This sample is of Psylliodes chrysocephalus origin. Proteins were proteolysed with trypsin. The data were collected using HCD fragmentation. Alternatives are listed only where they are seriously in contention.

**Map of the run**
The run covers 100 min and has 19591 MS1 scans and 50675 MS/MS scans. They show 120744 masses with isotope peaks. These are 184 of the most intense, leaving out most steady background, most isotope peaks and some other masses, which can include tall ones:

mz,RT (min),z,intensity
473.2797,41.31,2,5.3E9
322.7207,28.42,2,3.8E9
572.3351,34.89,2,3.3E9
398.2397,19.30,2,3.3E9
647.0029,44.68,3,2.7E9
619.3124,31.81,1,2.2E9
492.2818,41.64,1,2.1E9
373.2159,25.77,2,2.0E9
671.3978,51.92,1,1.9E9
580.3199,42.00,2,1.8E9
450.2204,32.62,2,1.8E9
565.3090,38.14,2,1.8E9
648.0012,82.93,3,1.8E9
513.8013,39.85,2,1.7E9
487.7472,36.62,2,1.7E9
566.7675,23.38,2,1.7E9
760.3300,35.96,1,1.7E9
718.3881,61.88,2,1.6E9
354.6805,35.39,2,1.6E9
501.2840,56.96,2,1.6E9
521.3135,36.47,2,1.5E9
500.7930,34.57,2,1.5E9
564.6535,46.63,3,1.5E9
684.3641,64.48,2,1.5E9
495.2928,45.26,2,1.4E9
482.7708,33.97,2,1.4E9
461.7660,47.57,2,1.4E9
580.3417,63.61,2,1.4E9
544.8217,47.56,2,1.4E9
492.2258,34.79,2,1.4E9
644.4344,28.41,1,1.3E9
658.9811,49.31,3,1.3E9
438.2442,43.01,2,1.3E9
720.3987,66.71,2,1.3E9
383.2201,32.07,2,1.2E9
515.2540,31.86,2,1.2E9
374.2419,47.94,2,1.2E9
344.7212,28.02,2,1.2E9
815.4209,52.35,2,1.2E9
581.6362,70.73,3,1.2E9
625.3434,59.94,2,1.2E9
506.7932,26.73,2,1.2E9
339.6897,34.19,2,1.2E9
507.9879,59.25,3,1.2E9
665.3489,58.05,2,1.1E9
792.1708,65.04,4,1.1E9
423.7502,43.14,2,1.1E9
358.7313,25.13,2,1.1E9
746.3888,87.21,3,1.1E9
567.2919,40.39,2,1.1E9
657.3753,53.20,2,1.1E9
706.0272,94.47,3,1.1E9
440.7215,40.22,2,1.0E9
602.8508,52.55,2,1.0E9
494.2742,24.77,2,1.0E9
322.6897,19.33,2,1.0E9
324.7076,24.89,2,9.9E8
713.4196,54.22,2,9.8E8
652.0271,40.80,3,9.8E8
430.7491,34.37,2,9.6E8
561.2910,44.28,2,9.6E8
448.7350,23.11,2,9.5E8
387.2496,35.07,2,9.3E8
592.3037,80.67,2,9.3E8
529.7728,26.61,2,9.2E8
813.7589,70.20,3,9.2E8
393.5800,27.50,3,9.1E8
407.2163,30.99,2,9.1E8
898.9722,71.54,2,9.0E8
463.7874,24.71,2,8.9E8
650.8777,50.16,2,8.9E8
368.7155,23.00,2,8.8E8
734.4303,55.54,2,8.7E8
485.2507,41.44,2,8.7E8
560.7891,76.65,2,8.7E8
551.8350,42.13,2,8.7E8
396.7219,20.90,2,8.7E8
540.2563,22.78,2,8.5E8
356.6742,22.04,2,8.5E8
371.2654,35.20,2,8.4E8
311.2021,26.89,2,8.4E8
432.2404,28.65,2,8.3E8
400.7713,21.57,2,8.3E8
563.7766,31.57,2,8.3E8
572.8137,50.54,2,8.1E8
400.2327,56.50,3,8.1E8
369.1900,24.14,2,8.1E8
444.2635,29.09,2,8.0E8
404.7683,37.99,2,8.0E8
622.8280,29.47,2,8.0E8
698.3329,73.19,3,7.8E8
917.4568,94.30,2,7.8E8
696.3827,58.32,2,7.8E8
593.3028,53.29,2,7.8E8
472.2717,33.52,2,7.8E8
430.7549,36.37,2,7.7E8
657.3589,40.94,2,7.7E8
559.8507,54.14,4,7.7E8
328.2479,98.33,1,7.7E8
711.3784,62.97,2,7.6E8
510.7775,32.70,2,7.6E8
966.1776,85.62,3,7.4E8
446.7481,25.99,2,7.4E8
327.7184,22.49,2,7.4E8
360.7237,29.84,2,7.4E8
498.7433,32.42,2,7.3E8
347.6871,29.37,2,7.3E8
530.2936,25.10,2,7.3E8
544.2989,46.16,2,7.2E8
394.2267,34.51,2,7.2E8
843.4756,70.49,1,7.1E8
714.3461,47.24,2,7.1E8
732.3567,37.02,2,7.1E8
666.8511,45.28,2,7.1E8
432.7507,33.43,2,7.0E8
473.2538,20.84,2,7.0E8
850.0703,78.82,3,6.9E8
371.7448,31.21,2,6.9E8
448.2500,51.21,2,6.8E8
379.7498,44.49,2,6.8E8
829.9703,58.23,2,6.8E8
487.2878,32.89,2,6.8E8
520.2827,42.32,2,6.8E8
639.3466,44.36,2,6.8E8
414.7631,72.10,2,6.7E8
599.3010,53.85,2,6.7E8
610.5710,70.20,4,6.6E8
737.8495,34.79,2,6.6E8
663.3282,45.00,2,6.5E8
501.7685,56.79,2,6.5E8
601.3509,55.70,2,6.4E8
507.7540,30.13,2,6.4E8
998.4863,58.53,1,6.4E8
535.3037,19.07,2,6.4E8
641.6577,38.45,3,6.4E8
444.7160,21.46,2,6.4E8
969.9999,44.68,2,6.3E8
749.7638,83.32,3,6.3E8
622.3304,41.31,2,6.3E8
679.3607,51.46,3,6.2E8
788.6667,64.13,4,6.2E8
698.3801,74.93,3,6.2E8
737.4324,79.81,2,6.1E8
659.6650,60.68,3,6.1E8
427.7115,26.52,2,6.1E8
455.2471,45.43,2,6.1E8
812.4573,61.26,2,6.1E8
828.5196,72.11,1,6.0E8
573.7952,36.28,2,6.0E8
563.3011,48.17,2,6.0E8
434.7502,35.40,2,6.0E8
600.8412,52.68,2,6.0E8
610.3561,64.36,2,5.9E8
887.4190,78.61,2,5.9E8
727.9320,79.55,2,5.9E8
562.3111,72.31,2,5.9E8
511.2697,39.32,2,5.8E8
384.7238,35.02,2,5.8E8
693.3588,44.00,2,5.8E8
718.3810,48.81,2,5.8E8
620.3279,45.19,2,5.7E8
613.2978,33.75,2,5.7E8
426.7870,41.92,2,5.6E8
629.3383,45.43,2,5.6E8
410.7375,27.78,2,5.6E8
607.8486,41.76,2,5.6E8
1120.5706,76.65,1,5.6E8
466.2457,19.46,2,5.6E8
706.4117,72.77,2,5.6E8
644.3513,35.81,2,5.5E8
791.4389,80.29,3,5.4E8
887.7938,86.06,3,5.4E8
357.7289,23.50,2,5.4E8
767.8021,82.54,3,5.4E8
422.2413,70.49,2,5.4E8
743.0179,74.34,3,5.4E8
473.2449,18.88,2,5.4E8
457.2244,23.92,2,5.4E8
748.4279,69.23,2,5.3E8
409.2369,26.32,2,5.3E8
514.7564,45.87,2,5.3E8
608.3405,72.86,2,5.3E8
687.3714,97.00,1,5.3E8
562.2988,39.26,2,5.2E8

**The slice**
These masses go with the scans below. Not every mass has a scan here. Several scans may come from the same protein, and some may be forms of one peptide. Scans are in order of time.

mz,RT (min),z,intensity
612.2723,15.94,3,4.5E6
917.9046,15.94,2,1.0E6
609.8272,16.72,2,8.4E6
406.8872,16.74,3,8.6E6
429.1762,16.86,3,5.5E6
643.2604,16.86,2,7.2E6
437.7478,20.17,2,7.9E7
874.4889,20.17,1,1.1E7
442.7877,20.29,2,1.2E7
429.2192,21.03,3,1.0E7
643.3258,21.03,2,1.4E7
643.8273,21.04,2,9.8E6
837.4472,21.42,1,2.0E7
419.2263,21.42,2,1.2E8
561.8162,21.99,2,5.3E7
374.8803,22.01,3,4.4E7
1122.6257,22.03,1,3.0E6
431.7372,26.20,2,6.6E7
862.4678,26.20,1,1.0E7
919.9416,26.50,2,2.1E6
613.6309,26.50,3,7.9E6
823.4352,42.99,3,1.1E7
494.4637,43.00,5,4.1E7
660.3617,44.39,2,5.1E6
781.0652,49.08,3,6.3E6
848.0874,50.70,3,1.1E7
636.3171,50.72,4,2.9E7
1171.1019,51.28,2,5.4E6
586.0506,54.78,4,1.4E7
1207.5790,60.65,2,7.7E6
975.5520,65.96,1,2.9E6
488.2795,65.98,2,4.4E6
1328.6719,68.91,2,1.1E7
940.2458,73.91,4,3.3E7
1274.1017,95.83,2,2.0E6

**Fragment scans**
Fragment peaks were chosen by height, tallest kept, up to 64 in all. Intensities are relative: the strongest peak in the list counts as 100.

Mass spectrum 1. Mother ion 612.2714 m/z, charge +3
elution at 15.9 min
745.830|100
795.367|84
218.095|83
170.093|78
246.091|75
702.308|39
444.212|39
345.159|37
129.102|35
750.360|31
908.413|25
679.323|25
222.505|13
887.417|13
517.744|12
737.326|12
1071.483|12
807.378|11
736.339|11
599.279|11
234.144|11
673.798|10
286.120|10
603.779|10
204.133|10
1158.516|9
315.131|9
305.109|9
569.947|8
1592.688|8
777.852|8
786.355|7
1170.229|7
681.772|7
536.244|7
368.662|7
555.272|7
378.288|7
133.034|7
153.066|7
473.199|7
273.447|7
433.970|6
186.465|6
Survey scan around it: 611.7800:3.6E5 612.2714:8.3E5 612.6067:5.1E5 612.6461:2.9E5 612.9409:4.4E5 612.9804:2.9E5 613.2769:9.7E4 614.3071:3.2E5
ID: NMVSGSTSYTAHEEHGK [0.99]
Fragment ions: 129.102 y1-H2O, 204.133 y2, 218.095 a2, 246.091 b2, 345.159 b3, 536.244 y9++, 599.279 y5, 673.798 y12++, 702.308 y13++, 736.339 y6, 737.326 y14-NH3++, 745.830 y14++, 786.355 y15-H2O++, 795.367 y15++, 807.378 y7, 908.413 y8, 1071.483 y9, 1158.516 y10

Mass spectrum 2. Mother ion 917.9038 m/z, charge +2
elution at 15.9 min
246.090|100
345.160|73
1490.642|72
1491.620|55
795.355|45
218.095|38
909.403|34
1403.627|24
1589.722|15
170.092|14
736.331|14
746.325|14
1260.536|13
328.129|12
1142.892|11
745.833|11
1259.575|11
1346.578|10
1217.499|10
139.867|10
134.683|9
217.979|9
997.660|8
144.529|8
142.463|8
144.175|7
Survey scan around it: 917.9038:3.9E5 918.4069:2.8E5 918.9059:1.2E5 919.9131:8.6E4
Same neutral mass as scan 1, in a different charge state and at about the same time. Shared peaks include that scan's b2, b3, y6, y14++ and y15++.
ID: NMVSGSTSYTAHEEHGK [0.90]
Fragment ions: 218.095 a2, 246.090 b2, 328.129 b3-NH3, 345.160 b3, 736.331 y6, 745.833 y14++, 746.325 b8-H2O, 795.355 y15++, 909.403 precursor-NH3++, 1259.575 y11, 1346.578 y12, 1403.627 y13, 1490.642 y14, 1589.722 y15

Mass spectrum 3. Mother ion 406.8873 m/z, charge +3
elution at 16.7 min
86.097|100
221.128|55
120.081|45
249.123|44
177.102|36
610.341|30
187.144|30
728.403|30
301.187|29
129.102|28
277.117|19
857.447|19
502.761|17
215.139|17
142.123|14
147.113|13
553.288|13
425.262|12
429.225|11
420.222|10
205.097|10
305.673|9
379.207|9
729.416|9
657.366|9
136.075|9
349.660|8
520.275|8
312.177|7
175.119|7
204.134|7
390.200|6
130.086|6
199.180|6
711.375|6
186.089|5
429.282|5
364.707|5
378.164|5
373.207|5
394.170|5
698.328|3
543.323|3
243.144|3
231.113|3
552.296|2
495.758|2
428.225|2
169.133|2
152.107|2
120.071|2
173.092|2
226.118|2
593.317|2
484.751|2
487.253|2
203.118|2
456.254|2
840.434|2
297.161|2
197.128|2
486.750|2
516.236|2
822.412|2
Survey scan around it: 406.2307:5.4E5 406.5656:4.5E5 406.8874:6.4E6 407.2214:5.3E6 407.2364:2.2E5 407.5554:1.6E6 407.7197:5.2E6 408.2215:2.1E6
ID: ITFEANNKPGK [0.99]
Fragment ions: 86.097 Imm-L/I, 120.081 Imm-F, 129.102 y1-H2O, 130.086 y1-NH3, 147.113 y1, 187.144 a2, 197.128 b2-H2O, 204.134 y2, 215.139 b2, 221.128 internal TF-CO, 231.113 internal TF-H2O, 243.144 internal NK, 249.123 internal TF, 277.117 internal FE, 301.187 y3, 364.707 y7++, 378.164 internal TFE, 420.222 y8-H2O++, 428.225 internal ANNK, 429.225 y8++, 429.282 y4, 502.761 y9++, 543.323 y5, 553.288 y10++, 657.366 y6, 711.375 y7-NH3, 728.403 y7, 857.447 y8

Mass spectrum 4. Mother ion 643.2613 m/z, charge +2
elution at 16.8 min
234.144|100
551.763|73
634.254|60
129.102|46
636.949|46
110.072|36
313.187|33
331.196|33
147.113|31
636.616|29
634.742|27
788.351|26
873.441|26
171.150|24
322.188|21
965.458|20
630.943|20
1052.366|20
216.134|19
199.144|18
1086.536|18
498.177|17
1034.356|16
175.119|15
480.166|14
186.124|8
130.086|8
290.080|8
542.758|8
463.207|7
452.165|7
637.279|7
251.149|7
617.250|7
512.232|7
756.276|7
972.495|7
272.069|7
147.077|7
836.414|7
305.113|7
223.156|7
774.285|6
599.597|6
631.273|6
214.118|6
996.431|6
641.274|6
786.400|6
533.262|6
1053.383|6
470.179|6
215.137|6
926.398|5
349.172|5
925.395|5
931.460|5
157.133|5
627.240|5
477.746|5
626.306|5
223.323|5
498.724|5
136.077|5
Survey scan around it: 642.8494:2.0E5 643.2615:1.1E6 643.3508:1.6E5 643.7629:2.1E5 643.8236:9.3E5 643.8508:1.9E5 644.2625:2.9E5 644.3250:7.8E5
ID: EC(+57.02)AHFEYDSK [0.99]
Fragment ions: 110.072 Imm-H, 129.102 y1-H2O, 130.086 y1-NH3, 136.077 Imm-Y, 147.113 y1, 216.134 y2-H2O, 234.144 y2, 272.069 b2-H2O, 290.080 b2, 349.172 y3, 463.207 y7++, 470.179 a4, 480.166 b4-H2O, 498.177 b4, 498.724 y8++, 512.232 y4, 627.240 b5-H2O, 634.254 precursor-H2O++, 634.742 precursor-NH3++, 641.274 y5, 756.276 b6-H2O, 774.285 b6, 788.351 y6, 925.395 y7, 926.398 y7 isotope, 996.431 y8, 1034.356 b8-H2O, 1052.366 b8

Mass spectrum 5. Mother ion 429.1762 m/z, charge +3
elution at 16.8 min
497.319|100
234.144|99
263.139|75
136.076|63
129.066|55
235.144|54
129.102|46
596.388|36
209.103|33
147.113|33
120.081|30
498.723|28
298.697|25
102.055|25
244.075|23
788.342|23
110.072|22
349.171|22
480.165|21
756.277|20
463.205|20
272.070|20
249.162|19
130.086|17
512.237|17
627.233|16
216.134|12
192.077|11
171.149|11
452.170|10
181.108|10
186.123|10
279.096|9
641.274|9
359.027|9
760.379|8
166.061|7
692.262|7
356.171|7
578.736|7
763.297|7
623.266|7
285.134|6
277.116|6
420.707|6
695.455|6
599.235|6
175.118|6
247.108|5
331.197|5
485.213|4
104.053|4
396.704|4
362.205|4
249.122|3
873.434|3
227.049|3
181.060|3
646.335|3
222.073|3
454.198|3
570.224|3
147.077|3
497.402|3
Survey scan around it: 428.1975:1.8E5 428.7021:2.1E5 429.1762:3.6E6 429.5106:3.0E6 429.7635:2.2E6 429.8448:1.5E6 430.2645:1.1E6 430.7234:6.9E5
Same neutral mass as scan 4, at another charge and at about the same time. Recurring here: that scan's y1, y2, y3, y4, y5, y6, y7++ and y8++.
ID: EC(+57.02)AHFEYDSK [0.99]
Fragment ions: 102.055 a1, 110.072 Imm-H, 120.081 Imm-F, 129.102 y1-H2O, 130.086 y1-NH3, 136.076 Imm-Y, 147.113 y1, 181.108 internal AH-CO, 209.103 internal AH, 216.134 y2-H2O, 234.144 y2, 249.122 internal FE-CO, 272.070 b2-H2O, 277.116 internal FE, 279.096 internal YD, 285.134 internal HF, 349.171 y3, 356.171 internal AHF, 454.198 y7-H2O++, 463.205 y7++, 480.165 b4-H2O, 485.213 internal AHFE, 498.723 y8++, 512.237 y4, 570.224 y9-NH3++, 578.736 y9++, 623.266 y5-H2O, 627.233 b5-H2O, 641.274 y5, 756.277 b6-H2O, 788.342 y6
Another precursor seems to contribute: YVVPKPR (2+, m/z 429.76): 175.118 y1, 263.139 b2, 362.205 b3, 497.319 y4, 596.388 y5, 695.455 y6

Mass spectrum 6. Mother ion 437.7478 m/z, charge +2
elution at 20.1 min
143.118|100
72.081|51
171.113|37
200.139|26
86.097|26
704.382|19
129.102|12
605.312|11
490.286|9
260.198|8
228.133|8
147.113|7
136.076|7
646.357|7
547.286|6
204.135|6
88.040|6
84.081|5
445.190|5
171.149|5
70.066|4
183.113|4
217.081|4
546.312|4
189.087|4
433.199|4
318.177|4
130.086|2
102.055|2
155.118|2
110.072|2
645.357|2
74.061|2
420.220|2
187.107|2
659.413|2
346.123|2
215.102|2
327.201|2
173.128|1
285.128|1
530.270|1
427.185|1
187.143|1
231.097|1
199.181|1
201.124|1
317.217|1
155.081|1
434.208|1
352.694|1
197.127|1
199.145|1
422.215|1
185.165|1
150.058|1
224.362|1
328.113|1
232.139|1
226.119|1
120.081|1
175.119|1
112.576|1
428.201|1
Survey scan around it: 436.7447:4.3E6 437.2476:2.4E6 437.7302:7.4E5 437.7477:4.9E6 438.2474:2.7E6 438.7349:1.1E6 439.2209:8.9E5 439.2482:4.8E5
ID: AVVDTEIK [0.95]
Fragment ions: 72.081 Imm-V, 74.061 Imm-T, 84.081 Imm-K-NH3, 86.097 Imm-L/I, 88.040 Imm-D, 102.055 Imm-E, 129.102 y1-H2O, 130.086 y1-NH3, 143.118 a2, 147.113 y1, 171.113 b2, 171.149 internal VV-CO, 187.107 internal VD-CO, 189.087 internal DT-CO, 199.145 internal VV, 215.102 internal VD, 217.081 internal DT, 231.097 internal TE, 260.198 y2, 328.113 internal DTE-H2O, 346.123 internal DTE, 352.694 y6++, 445.190 internal VDTE, 490.286 y4, 605.312 y5, 704.382 y6

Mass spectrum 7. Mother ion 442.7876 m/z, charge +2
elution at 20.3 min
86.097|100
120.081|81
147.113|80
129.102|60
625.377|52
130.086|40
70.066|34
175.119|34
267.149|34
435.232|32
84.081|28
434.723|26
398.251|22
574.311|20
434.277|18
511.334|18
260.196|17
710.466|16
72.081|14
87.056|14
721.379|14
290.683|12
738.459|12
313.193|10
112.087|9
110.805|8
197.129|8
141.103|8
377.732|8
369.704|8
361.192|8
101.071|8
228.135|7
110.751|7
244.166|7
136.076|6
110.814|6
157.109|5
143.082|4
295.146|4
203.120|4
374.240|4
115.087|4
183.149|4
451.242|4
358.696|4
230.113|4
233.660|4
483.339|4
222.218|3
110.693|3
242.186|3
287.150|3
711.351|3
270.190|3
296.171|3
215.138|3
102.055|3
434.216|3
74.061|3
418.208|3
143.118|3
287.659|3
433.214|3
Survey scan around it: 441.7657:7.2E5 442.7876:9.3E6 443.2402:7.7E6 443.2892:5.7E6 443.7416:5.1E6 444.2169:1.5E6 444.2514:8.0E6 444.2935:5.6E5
ID: RIQINIK [0.98]
Fragment ions: 84.081 Imm-K-NH3, 86.097 Imm-L/I, 87.056 Imm-N, 101.071 Imm-Q, 112.087 Imm-R-NH3, 129.102 y1-H2O, 130.086 y1-NH3, 147.113 y1, 242.186 y2-H2O, 244.166 y4++, 260.196 y2, 270.190 b2, 313.193 b5++, 374.240 y3, 398.251 b3, 434.277 precursor-NH3++, 483.339 a4, 511.334 b4, 625.377 b5, 710.466 a6, 738.459 b6

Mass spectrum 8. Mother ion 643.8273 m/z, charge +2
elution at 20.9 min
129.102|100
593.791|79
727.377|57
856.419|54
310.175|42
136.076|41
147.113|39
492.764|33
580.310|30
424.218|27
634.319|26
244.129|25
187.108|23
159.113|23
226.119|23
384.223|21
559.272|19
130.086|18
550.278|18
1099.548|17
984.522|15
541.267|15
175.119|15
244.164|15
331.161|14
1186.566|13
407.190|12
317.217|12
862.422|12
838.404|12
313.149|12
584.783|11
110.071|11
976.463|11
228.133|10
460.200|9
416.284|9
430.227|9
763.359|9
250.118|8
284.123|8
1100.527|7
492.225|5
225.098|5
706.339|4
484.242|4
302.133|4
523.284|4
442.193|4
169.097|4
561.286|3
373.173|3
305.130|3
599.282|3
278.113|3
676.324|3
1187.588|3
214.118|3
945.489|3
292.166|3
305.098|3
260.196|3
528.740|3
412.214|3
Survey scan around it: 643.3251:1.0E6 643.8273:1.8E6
ID: VSDKEFGVNYK selected as M+1 [0.99]
Fragment ions: 129.102 y1-H2O, 130.086 y1-NH3, 136.076 Imm-Y, 147.113 y1, 159.113 a2, 169.097 b2-H2O, 187.108 b2, 214.118 internal VN, 244.129 internal DK, 250.118 internal NY-CO, 278.113 internal NY, 284.123 b3-H2O, 292.166 y2-H2O, 302.133 b3, 310.175 y2, 313.149 internal SDK-H2O, 331.161 internal SDK, 373.173 b7-H2O++, 407.190 y3-NH3, 412.214 b4-H2O, 424.218 y3, 430.227 b4, 460.200 internal SDKE, 484.242 y8-NH3++, 492.764 y8++, 523.284 y4, 541.267 b5-H2O, 550.278 y9++, 559.272 b5, 580.310 y5, 584.783 y10-H2O++, 593.791 y10++, 634.319 precursor-H2O++, 706.339 b6, 727.377 y6, 763.359 b7, 838.404 y7-H2O, 856.419 y7, 862.422 b8, 976.463 b9, 984.522 y8, 1099.548 y9, 1186.566 y10

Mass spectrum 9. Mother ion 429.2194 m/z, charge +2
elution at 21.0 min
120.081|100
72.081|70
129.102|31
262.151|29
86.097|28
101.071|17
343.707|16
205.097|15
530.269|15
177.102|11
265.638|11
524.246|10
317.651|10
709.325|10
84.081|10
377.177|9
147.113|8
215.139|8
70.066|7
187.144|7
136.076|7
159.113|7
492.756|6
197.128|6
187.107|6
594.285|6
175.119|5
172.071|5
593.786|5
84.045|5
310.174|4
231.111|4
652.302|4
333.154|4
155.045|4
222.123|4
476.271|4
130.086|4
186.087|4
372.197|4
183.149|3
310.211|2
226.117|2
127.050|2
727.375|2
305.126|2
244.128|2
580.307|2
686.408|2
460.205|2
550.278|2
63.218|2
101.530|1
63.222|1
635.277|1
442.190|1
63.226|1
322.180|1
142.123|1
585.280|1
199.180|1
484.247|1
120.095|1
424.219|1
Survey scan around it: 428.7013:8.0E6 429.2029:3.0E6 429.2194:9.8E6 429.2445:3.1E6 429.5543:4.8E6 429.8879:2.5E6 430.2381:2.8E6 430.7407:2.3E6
ID: EFGVNYK selected as M+1 [0.85] / none of these [0.15]
Fragment ions: 72.081 Imm-V, 84.045 Imm-E-H2O, 84.081 Imm-K-NH3, 120.081 Imm-F, 129.102 y1-H2O, 130.086 y1-NH3, 136.076 Imm-Y, 147.113 y1, 177.102 internal FG-CO, 205.097 internal FG, 262.151 y4++, 310.174 y2, 424.219 y3, 580.307 y5, 727.375 y6

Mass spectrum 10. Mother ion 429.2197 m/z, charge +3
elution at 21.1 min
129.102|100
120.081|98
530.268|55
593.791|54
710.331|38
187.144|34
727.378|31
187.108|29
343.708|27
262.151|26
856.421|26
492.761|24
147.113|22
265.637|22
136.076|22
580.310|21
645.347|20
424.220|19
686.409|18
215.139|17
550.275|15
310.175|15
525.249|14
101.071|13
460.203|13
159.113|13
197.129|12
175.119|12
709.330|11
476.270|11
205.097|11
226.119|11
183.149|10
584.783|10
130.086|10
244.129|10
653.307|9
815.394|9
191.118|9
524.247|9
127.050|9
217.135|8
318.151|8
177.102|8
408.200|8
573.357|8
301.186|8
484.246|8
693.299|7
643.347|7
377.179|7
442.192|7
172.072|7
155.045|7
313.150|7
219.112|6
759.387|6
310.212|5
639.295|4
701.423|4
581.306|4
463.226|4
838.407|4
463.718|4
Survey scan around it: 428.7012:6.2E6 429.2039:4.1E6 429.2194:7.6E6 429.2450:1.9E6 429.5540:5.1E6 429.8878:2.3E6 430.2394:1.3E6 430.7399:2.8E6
ID: VSDKEFGVNYK [0.99]
Fragment ions: 120.081 Imm-F, 129.102 y1-H2O, 130.086 y1-NH3, 136.076 Imm-Y, 147.113 y1, 159.113 a2, 177.102 internal FG-CO, 187.108 b2, 205.097 internal FG, 244.129 internal DK, 262.151 y4++, 310.175 y2, 424.220 y3, 460.203 internal SDKE, 484.246 y8-NH3++, 492.761 y8++, 550.275 y9++, 580.310 y5, 584.783 y10-H2O++, 593.791 y10++, 727.378 y6, 838.407 y7-H2O, 856.421 y7

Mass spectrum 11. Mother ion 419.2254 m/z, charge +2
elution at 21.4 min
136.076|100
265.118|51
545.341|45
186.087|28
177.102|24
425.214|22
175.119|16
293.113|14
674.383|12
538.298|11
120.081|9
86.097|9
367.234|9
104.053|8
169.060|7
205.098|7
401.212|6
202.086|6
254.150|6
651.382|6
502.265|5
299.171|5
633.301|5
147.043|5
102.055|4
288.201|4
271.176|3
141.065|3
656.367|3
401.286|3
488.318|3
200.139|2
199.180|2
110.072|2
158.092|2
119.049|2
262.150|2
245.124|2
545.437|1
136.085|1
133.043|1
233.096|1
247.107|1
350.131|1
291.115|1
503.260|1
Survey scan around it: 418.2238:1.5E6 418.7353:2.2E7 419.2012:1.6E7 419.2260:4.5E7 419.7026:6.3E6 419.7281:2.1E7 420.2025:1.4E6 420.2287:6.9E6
ID: YEGSLIR [0.99]
Fragment ions: 86.097 Imm-L/I, 102.055 Imm-E, 136.076 Imm-Y, 158.092 y1-NH3, 175.119 y1, 265.118 a2, 271.176 y2-NH3, 288.201 y2, 293.113 b2, 350.131 b3, 401.286 y3, 488.318 y4, 545.341 y5, 656.367 y6-H2O, 674.383 y6

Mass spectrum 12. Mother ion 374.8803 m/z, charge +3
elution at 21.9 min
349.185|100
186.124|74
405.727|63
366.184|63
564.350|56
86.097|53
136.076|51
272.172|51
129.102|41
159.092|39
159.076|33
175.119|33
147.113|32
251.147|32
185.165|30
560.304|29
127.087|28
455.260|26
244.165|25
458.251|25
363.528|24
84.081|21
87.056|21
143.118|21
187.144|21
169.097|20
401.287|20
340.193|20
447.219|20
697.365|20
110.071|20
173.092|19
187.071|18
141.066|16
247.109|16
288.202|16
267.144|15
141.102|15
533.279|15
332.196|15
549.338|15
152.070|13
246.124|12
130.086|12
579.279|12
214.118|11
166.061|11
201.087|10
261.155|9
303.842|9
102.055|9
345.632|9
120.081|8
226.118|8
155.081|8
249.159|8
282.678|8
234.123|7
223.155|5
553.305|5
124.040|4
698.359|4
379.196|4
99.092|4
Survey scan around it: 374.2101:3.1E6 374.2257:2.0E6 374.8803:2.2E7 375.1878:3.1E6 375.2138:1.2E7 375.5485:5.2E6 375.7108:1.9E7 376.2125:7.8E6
ID: NVVIHLDANK [0.99]
Fragment ions: 84.081 Imm-K-NH3, 86.097 Imm-L/I, 87.056 a1, 110.071 Imm-H, 129.102 y1-H2O, 130.086 y1-NH3, 147.113 y1, 186.124 a2, 214.118 b2, 261.155 y2, 303.842 y8+++, 332.196 y3, 349.185 y6++, 405.727 y7++, 447.219 y4, 455.260 y8++, 560.304 y5, 697.365 y6

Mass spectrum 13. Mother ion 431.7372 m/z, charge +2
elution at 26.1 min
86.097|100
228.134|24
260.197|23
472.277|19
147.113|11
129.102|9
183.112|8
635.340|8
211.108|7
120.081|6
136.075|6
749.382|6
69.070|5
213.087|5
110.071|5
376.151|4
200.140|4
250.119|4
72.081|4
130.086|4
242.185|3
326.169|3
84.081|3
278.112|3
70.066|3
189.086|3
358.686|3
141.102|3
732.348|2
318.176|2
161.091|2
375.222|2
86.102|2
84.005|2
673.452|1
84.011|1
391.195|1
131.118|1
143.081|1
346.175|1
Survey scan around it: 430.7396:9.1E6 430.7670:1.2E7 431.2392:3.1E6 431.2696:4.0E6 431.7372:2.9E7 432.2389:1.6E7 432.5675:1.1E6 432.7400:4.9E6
ID: INYPDIK [0.99]
Fragment ions: 70.066 Imm-P, 84.081 Imm-K-NH3, 86.097 Imm-L/I, 129.102 y1-H2O, 130.086 y1-NH3, 136.075 Imm-Y, 147.113 y1, 200.140 a2, 211.108 b2-NH3, 213.087 internal PD, 228.134 b2, 242.185 y2-H2O, 250.119 internal NY-CO, 260.197 y2, 278.112 internal NY, 318.176 y5++, 326.169 internal PDI, 375.222 y3, 376.151 internal YPD, 391.195 b3, 472.277 y4, 635.340 y5, 749.382 y6

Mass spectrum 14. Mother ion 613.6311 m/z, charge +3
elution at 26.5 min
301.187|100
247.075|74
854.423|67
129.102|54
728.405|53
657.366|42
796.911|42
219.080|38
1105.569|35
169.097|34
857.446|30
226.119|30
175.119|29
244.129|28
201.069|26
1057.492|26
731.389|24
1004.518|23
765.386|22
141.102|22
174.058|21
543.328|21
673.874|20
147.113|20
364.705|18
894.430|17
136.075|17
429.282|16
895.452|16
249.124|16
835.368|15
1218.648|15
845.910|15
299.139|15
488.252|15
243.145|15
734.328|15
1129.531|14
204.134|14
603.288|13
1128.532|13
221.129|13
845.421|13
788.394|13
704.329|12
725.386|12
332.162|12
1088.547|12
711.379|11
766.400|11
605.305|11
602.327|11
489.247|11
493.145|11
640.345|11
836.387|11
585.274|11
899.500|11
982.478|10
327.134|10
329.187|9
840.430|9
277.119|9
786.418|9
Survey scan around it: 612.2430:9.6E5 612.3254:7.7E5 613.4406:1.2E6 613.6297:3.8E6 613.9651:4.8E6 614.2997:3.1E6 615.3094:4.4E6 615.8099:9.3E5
Relative to scan 3, the neutral mass is about 620.23 Da heavier. Recurring here: scan 3's y2, y3, y4, y5, y6, y7, y7++ and y8. Moved by the same mass: that scan's b2 to 835.368 (b7 here).
ID: MDMDKITFEANNKPGK [0.99]
Fragment ions: 129.102 y1-H2O, 147.113 y1, 204.134 y2, 219.080 a2, 221.129 internal TF-CO, 243.145 internal NK, 244.129 internal DK, 247.075 b2, 249.124 internal TF, 277.119 internal FE, 301.187 y3, 329.187 y6++, 364.705 y7++, 429.282 y4, 488.252 internal MDKI, 493.145 b4, 543.328 y5, 640.345 y6-NH3, 657.366 y6, 673.874 y12++, 711.379 y7-NH3, 728.405 y7, 731.389 y13++, 734.328 b6, 788.394 y14-NH3++, 796.911 y14++, 835.368 b7, 845.421 y15-H2O++, 845.910 y15-NH3++, 854.423 y15++, 857.446 y8, 1004.518 y9, 1088.547 y10-NH3, 1105.569 y10, 1218.648 y11

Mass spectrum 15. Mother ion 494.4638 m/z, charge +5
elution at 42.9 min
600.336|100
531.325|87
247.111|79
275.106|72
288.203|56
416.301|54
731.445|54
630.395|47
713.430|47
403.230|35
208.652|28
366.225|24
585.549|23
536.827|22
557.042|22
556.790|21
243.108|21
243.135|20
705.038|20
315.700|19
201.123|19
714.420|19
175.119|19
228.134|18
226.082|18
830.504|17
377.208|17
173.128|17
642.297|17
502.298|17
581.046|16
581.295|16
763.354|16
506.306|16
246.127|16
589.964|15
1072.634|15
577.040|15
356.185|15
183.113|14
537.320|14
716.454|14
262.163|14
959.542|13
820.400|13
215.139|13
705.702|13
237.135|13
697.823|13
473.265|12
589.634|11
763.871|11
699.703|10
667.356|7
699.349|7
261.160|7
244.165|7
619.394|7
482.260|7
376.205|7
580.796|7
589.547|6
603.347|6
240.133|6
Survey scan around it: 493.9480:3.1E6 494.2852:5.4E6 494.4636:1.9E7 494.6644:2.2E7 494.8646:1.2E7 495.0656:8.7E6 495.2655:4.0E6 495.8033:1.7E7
ID: INQNDADKFNHVLEVTVDLRK [0.90]
Fragment ions: 208.652 y3++, 228.134 b2, 315.700 y5++, 366.225 y6++, 416.301 y3, 531.325 y4, 536.827 y9++, 630.395 y5, 705.038 y18+++, 713.430 y6-H2O, 714.420 y6-NH3, 731.445 y6, 830.504 y7, 959.542 y8, 1072.634 y9

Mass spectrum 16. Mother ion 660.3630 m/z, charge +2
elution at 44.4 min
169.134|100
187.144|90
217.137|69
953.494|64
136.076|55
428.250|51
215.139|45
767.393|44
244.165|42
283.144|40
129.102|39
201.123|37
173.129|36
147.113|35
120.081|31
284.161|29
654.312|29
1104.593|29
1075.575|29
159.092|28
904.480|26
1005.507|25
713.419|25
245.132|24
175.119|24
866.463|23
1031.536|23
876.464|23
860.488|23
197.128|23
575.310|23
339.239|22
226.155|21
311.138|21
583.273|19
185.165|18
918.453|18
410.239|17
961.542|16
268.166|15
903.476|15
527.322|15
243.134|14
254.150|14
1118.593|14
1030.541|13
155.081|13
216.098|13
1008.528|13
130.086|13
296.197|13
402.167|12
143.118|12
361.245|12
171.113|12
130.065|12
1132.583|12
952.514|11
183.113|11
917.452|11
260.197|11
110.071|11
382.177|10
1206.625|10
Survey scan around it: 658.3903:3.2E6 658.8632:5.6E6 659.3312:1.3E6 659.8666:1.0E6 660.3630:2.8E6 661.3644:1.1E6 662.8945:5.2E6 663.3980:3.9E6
ID: LGPVSVIAGYSQ(+0.98)K [0.95]
Fragment ions: 129.102 y1-H2O, 130.086 y1-NH3, 136.076 Imm-Y, 143.118 a2, 147.113 y1, 171.113 b2, 254.150 internal GPV, 268.166 b3, 284.161 internal PVS, 575.310 y11++, 583.273 y5, 654.312 y6, 767.393 y7, 866.463 y8, 953.494 y9, 1132.583 y11-NH3

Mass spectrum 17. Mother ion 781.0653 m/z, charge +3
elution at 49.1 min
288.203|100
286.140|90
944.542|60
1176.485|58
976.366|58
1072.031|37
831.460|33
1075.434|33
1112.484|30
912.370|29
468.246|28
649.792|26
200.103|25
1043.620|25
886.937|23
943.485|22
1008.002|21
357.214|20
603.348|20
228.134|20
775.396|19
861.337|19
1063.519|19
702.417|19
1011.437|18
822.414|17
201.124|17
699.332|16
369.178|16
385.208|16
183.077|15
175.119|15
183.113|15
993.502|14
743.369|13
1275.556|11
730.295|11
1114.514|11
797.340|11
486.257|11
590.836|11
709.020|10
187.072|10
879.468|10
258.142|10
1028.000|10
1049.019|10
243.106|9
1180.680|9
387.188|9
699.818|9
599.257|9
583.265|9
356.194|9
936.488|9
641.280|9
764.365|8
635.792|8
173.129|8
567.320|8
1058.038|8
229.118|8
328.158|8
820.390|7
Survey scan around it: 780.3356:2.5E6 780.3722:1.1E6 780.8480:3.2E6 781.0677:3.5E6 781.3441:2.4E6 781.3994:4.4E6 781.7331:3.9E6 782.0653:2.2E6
ID: INQNDADKFN(+0.98)HVLEVTVDLR [0.75] / INQN(+0.98)DADKFNHVLEVTVDLR [0.15]
Localization is not certain.
Fragment ions under the best match: 175.119 y1, 228.134 b2, 288.203 y2, 356.194 b3, 590.836 y10++, 603.348 y5, 641.280 b11-NH3++, 649.792 b11++, 699.332 b12++, 702.417 y6, 743.369 y19+++, 775.396 precursor-NH3+++, 820.390 b14++, 831.460 y7, 936.488 y16++, 944.542 y8, 993.502 y17++, 1043.620 y9, 1049.019 y18-NH3++, 1180.680 y10

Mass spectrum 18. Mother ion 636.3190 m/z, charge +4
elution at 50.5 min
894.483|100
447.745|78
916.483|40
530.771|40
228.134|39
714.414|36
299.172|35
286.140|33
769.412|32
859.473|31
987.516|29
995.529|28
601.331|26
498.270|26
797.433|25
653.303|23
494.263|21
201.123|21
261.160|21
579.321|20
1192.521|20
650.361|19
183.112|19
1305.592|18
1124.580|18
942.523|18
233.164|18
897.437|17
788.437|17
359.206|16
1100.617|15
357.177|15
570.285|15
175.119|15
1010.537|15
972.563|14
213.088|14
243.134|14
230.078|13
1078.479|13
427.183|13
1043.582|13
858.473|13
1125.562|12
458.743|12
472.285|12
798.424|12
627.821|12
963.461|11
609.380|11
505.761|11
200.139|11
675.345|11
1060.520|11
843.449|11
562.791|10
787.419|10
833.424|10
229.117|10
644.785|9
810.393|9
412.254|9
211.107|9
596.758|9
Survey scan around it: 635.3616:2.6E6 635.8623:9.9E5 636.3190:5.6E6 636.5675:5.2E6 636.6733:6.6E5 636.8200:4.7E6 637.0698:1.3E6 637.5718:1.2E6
ID: LNDNEYKLEADIETPFNNFKK [0.90]
Fragment ions: 200.139 a2, 211.107 b2-NH3, 228.134 b2, 447.745 y7++, 498.270 y8++, 562.791 y9++, 644.785 b11-NH3++, 650.361 y5, 653.303 b11++, 797.433 y6, 810.393 y20+++, 833.424 y14++, 894.483 y7, 995.529 y8, 1124.580 y9, 1305.592 b11

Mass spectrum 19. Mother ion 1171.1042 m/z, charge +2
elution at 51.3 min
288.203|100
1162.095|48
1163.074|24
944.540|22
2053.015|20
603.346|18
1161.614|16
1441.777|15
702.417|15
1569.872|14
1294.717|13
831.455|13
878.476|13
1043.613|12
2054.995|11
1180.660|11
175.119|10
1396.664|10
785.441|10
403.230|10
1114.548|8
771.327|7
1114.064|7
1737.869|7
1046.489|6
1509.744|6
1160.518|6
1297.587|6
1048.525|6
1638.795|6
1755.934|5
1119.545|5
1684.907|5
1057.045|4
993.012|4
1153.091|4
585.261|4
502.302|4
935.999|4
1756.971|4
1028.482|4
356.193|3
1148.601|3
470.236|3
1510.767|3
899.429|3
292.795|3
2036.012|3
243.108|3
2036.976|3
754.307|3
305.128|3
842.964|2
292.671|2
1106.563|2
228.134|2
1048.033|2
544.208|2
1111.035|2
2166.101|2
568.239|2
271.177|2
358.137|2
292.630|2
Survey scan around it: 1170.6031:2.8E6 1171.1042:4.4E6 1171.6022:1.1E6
ID: INQNDADKFNHVLEVTVDLR selected as M+1 [0.99]
Fragment ions: 175.119 y1, 228.134 b2, 243.108 internal NQ, 271.177 y2-NH3, 288.203 y2, 356.193 b3, 358.137 internal QND, 403.230 y3, 470.236 b4, 502.302 y4, 568.239 b5-NH3, 585.261 b5, 603.346 y5, 702.417 y6, 754.307 b7-NH3, 771.327 b7, 785.441 y13++, 831.455 y7, 842.964 y14++, 878.476 y15++, 899.429 b8, 935.999 y16++, 944.540 y8, 993.012 y17++, 1028.482 b9-H2O, 1043.613 y9, 1046.489 b9, 1048.033 y18-H2O++, 1048.525 y18-NH3++, 1057.045 y18++, 1114.064 y19++, 1160.518 b10, 1161.614 precursor-H2O++, 1162.095 precursor-NH3++, 1180.660 y10, 1294.717 y11, 1297.587 b11, 1396.664 b12, 1441.777 y12, 1509.744 b13, 1569.872 y13, 1638.795 b14, 1684.907 y14, 1737.869 b15, 1755.934 y15, 2053.015 b18, 2166.101 b19

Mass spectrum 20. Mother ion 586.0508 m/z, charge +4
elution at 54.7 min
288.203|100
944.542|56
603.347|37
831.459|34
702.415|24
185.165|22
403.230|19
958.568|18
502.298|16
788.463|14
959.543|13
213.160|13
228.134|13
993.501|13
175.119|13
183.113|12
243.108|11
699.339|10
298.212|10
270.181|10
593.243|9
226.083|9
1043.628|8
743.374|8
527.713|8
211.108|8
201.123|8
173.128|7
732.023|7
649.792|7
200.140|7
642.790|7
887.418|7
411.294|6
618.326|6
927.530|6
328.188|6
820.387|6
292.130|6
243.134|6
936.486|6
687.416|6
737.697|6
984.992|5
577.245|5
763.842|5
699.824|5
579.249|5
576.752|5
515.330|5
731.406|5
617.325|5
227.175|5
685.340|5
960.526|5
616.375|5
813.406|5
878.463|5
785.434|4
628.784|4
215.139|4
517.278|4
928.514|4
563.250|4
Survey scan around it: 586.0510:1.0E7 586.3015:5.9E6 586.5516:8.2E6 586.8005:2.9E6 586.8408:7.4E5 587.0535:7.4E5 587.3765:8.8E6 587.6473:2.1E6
ID: INQN(+0.98)DADKFNHVLEVTVDLR [0.65] / INQNDADKFN(+0.98)HVLEVTVDLR [0.25]
Localization is not certain.
Fragment ions under the best match: 173.128 internal VT-CO, 175.119 y1, 183.113 internal VT-H2O, 185.165 internal VL-CO, 200.140 a2, 201.123 internal VT, 211.108 b2-NH3, 213.160 internal VL, 215.139 internal LE-CO, 228.134 b2, 243.108 internal NQ, 243.134 internal LE, 288.203 y2, 328.188 internal VDL, 403.230 y3, 502.298 y4, 603.347 y5, 649.792 b11++, 685.340 b18+++, 702.415 y6, 743.374 y19+++, 785.434 y13++, 820.387 b14++, 831.459 y7, 944.542 y8, 984.992 y17-NH3++, 993.501 y17++

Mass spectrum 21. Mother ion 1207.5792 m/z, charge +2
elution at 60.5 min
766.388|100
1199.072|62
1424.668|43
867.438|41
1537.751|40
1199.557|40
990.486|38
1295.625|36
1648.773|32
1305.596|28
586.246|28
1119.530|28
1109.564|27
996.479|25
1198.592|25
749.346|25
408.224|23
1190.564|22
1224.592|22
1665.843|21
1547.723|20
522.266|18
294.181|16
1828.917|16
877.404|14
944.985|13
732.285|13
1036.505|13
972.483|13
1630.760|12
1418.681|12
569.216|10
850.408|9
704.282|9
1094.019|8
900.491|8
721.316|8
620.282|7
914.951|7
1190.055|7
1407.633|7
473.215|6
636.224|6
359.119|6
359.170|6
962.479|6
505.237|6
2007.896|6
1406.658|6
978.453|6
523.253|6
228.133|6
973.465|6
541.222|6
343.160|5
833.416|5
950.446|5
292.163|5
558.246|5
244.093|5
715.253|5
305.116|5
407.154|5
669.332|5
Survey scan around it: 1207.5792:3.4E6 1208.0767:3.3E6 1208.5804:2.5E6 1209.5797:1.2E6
Against scan 18, this peptide measures about 128.10 Da lighter. Recurring here: that scan's b2 and b11. Shifted by that mass: that scan's y5 to 522.266 (y4 here), y6 to 669.332 (y5 here), y7 to 766.388 (y6 here), y8 to 867.438 (y7 here), y9 to 996.479 (y8 here).
ID: LNDNEYKLEADIETPFNNFK [0.99]
Fragment ions: 228.133 b2, 244.093 internal NE, 292.163 internal YK, 294.181 y2, 343.160 b3, 359.119 internal DNE, 359.170 internal PFN, 407.154 internal NEY, 408.224 y3, 473.215 internal PFNN, 505.237 y4-NH3, 522.266 y4, 569.216 b5-NH3, 586.246 b5, 620.282 internal PFNNF, 669.332 y5, 732.285 b6-NH3, 766.388 y6, 833.416 y14++, 850.408 y7-NH3, 867.438 y7, 877.404 b7, 914.951 y15++, 972.483 b8-H2O, 973.465 b8-NH3, 990.486 b8, 996.479 y8, 1036.505 y17++, 1094.019 y18++, 1109.564 y9, 1119.530 b9, 1190.564 b10, 1199.072 precursor-NH3++, 1224.592 y10, 1295.625 y11, 1305.596 b11, 1406.658 y12-H2O, 1407.633 y12-NH3, 1418.681 b12, 1424.668 y12, 1537.751 y13, 1547.723 b13, 1630.760 b14-H2O, 1648.773 b14, 1665.843 y14, 1828.917 y15

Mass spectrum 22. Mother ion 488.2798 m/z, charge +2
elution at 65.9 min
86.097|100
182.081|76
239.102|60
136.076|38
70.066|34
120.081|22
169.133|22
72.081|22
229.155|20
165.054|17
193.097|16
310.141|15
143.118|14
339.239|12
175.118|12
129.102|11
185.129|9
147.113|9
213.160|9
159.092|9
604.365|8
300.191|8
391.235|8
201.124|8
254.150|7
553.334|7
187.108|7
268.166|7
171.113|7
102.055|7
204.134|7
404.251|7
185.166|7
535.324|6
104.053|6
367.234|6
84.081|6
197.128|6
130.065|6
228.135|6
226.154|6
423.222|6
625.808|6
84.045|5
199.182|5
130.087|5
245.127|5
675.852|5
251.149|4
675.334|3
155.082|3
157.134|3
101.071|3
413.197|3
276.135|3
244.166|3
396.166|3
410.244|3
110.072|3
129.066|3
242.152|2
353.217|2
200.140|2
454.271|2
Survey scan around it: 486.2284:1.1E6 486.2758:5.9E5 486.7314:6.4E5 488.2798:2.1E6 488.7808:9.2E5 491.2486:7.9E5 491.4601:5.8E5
Compared with scan 16, this peptide measures about 344.17 Da lighter. Recurring here: that scan's b2 and b3. Moved by the same mass: scan 16's y5 to 239.102 (y2 here), y6 to 310.141 (y3 here), y7 to 423.222 (y4 here).
ID: LGPVSVIAGY [0.99]
Fragment ions: 70.066 Imm-P, 72.081 Imm-V, 86.097 Imm-L/I, 101.071 internal AG-CO, 129.066 internal AG, 136.076 Imm-Y, 143.118 a2, 155.082 internal GP, 157.134 internal IA-CO, 169.133 internal PV-CO, 171.113 b2, 182.081 y1, 185.129 internal IA, 185.166 internal VI-CO, 187.108 internal VS, 197.128 internal PV, 213.160 internal VI, 239.102 y2, 242.152 internal IAG, 254.150 internal GPV, 268.166 b3, 300.191 internal SVI, 310.141 y3, 339.239 a4, 367.234 b4, 423.222 y4, 535.324 b6-H2O, 553.334 b6

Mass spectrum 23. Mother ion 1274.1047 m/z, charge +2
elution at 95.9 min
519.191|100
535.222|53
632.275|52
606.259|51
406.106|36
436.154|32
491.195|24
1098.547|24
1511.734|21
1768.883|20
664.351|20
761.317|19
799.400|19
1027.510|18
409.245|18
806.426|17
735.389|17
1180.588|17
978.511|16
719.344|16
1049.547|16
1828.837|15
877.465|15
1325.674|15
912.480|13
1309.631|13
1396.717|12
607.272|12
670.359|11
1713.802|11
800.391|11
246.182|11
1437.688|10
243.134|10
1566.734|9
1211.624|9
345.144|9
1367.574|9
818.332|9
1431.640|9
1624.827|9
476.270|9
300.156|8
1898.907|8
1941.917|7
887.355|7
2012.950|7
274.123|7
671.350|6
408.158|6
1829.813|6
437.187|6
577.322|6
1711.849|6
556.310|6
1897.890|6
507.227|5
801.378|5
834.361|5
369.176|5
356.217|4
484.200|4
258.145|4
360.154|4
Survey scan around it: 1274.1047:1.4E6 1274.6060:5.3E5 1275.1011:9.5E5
ID: C(+57.02)DFLLEGSLDANLADIENFYVK selected as M+1 [0.99]
Fragment ions: 246.182 y2, 258.145 internal GSL, 300.156 internal LEG, 356.217 internal LLE, 409.245 y3, 556.310 y4, 670.359 y5, 799.400 y6, 912.480 y7, 1027.510 y8, 1098.547 y9, 1211.624 y10, 1325.674 y11, 1396.717 y12, 1431.640 b13-NH3, 1511.734 y13, 1624.827 y14, 1711.849 y15, 1768.883 y16, 1897.890 y17, 1898.907 y17 isotope

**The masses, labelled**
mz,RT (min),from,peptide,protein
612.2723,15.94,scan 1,NMVSGSTSYTAHEEHGK,Apolipophorin (A0A9P0CET2)
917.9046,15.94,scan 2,NMVSGSTSYTAHEEHGK,Apolipophorin (A0A9P0CET2)
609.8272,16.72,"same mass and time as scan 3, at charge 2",ITFEANNKPGK,Apolipophorin (A0A9P0CET2)
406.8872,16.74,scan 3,ITFEANNKPGK,Apolipophorin (A0A9P0CET2)
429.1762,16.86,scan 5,EC(+57.02)AHFEYDSK,Apolipophorin (A0A9P0CET2)
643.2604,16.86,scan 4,EC(+57.02)AHFEYDSK,Apolipophorin (A0A9P0CET2)
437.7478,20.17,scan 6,AVVDTEIK,Apolipophorin (A0A9P0CET2)
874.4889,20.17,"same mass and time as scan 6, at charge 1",AVVDTEIK,Apolipophorin (A0A9P0CET2)
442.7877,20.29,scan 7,RIQINIK,Apolipophorin (A0A9P0CET2)
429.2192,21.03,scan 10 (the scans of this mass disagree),VSDKEFGVNYK,Apolipophorin (A0A9P0CET2)
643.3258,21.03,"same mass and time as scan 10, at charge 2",VSDKEFGVNYK,Apolipophorin (A0A9P0CET2)
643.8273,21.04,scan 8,VSDKEFGVNYK selected as M+1,Apolipophorin (A0A9P0CET2)
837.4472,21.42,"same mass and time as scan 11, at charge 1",YEGSLIR,Apolipophorin (A0A9P0CET2)
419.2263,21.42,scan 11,YEGSLIR,Apolipophorin (A0A9P0CET2)
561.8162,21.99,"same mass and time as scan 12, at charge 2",NVVIHLDANK,Apolipophorin (A0A9P0CET2)
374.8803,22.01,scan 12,NVVIHLDANK,Apolipophorin (A0A9P0CET2)
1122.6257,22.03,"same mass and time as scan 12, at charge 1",NVVIHLDANK,Apolipophorin (A0A9P0CET2)
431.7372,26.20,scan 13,INYPDIK,Apolipophorin (A0A9P0CET2)
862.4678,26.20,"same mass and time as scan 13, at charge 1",INYPDIK,Apolipophorin (A0A9P0CET2)
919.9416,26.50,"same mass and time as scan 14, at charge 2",MDMDKITFEANNKPGK,Apolipophorin (A0A9P0CET2)
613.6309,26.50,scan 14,MDMDKITFEANNKPGK,Apolipophorin (A0A9P0CET2)
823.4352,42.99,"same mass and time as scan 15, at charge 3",INQNDADKFNHVLEVTVDLRK,Apolipophorin (A0A9P0CET2)
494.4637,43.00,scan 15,INQNDADKFNHVLEVTVDLRK,Apolipophorin (A0A9P0CET2)
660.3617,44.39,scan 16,LGPVSVIAGYSQ(+0.98)K,Apolipophorin (A0A9P0CET2)
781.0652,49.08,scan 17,INQNDADKFN(+0.98)HVLEVTVDLR (site uncertain),Apolipophorin (A0A9P0CET2)
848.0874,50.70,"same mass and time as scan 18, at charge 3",LNDNEYKLEADIETPFNNFKK,Apolipophorin (A0A9P0CET2)
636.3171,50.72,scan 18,LNDNEYKLEADIETPFNNFKK,Apolipophorin (A0A9P0CET2)
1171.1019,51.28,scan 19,INQNDADKFNHVLEVTVDLR selected as M+1,Apolipophorin (A0A9P0CET2)
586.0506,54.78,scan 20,INQN(+0.98)DADKFNHVLEVTVDLR (site uncertain),Apolipophorin (A0A9P0CET2)
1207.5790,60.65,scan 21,LNDNEYKLEADIETPFNNFK,Apolipophorin (A0A9P0CET2)
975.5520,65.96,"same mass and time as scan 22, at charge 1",LGPVSVIAGY,Apolipophorin (A0A9P0CET2)
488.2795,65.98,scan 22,LGPVSVIAGY,Apolipophorin (A0A9P0CET2)
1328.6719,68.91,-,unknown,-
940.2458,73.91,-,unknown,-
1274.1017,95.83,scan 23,C(+57.02)DFLLEGSLDANLADIENFYVK selected as M+1,Apolipophorin (A0A9P0CET2)

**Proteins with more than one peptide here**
- Scans 1, 2, 3, 4, 5, 6, 7, 8, 9, 10, 11, 12, 13, 14, 15, 16, 17, 18, 19, 20, 21, 22 and 23: 18 peptides of Apolipophorin (PSYICH_LOCUS3168, A0A9P0CET2). These scans cover residues 1765-1777, 1800-1827, 1856-1863, 1875-1902, 1908-1929, 1937-1952, 1956-1962, 1967-1983 and 2056-2086 of its 3356 residues.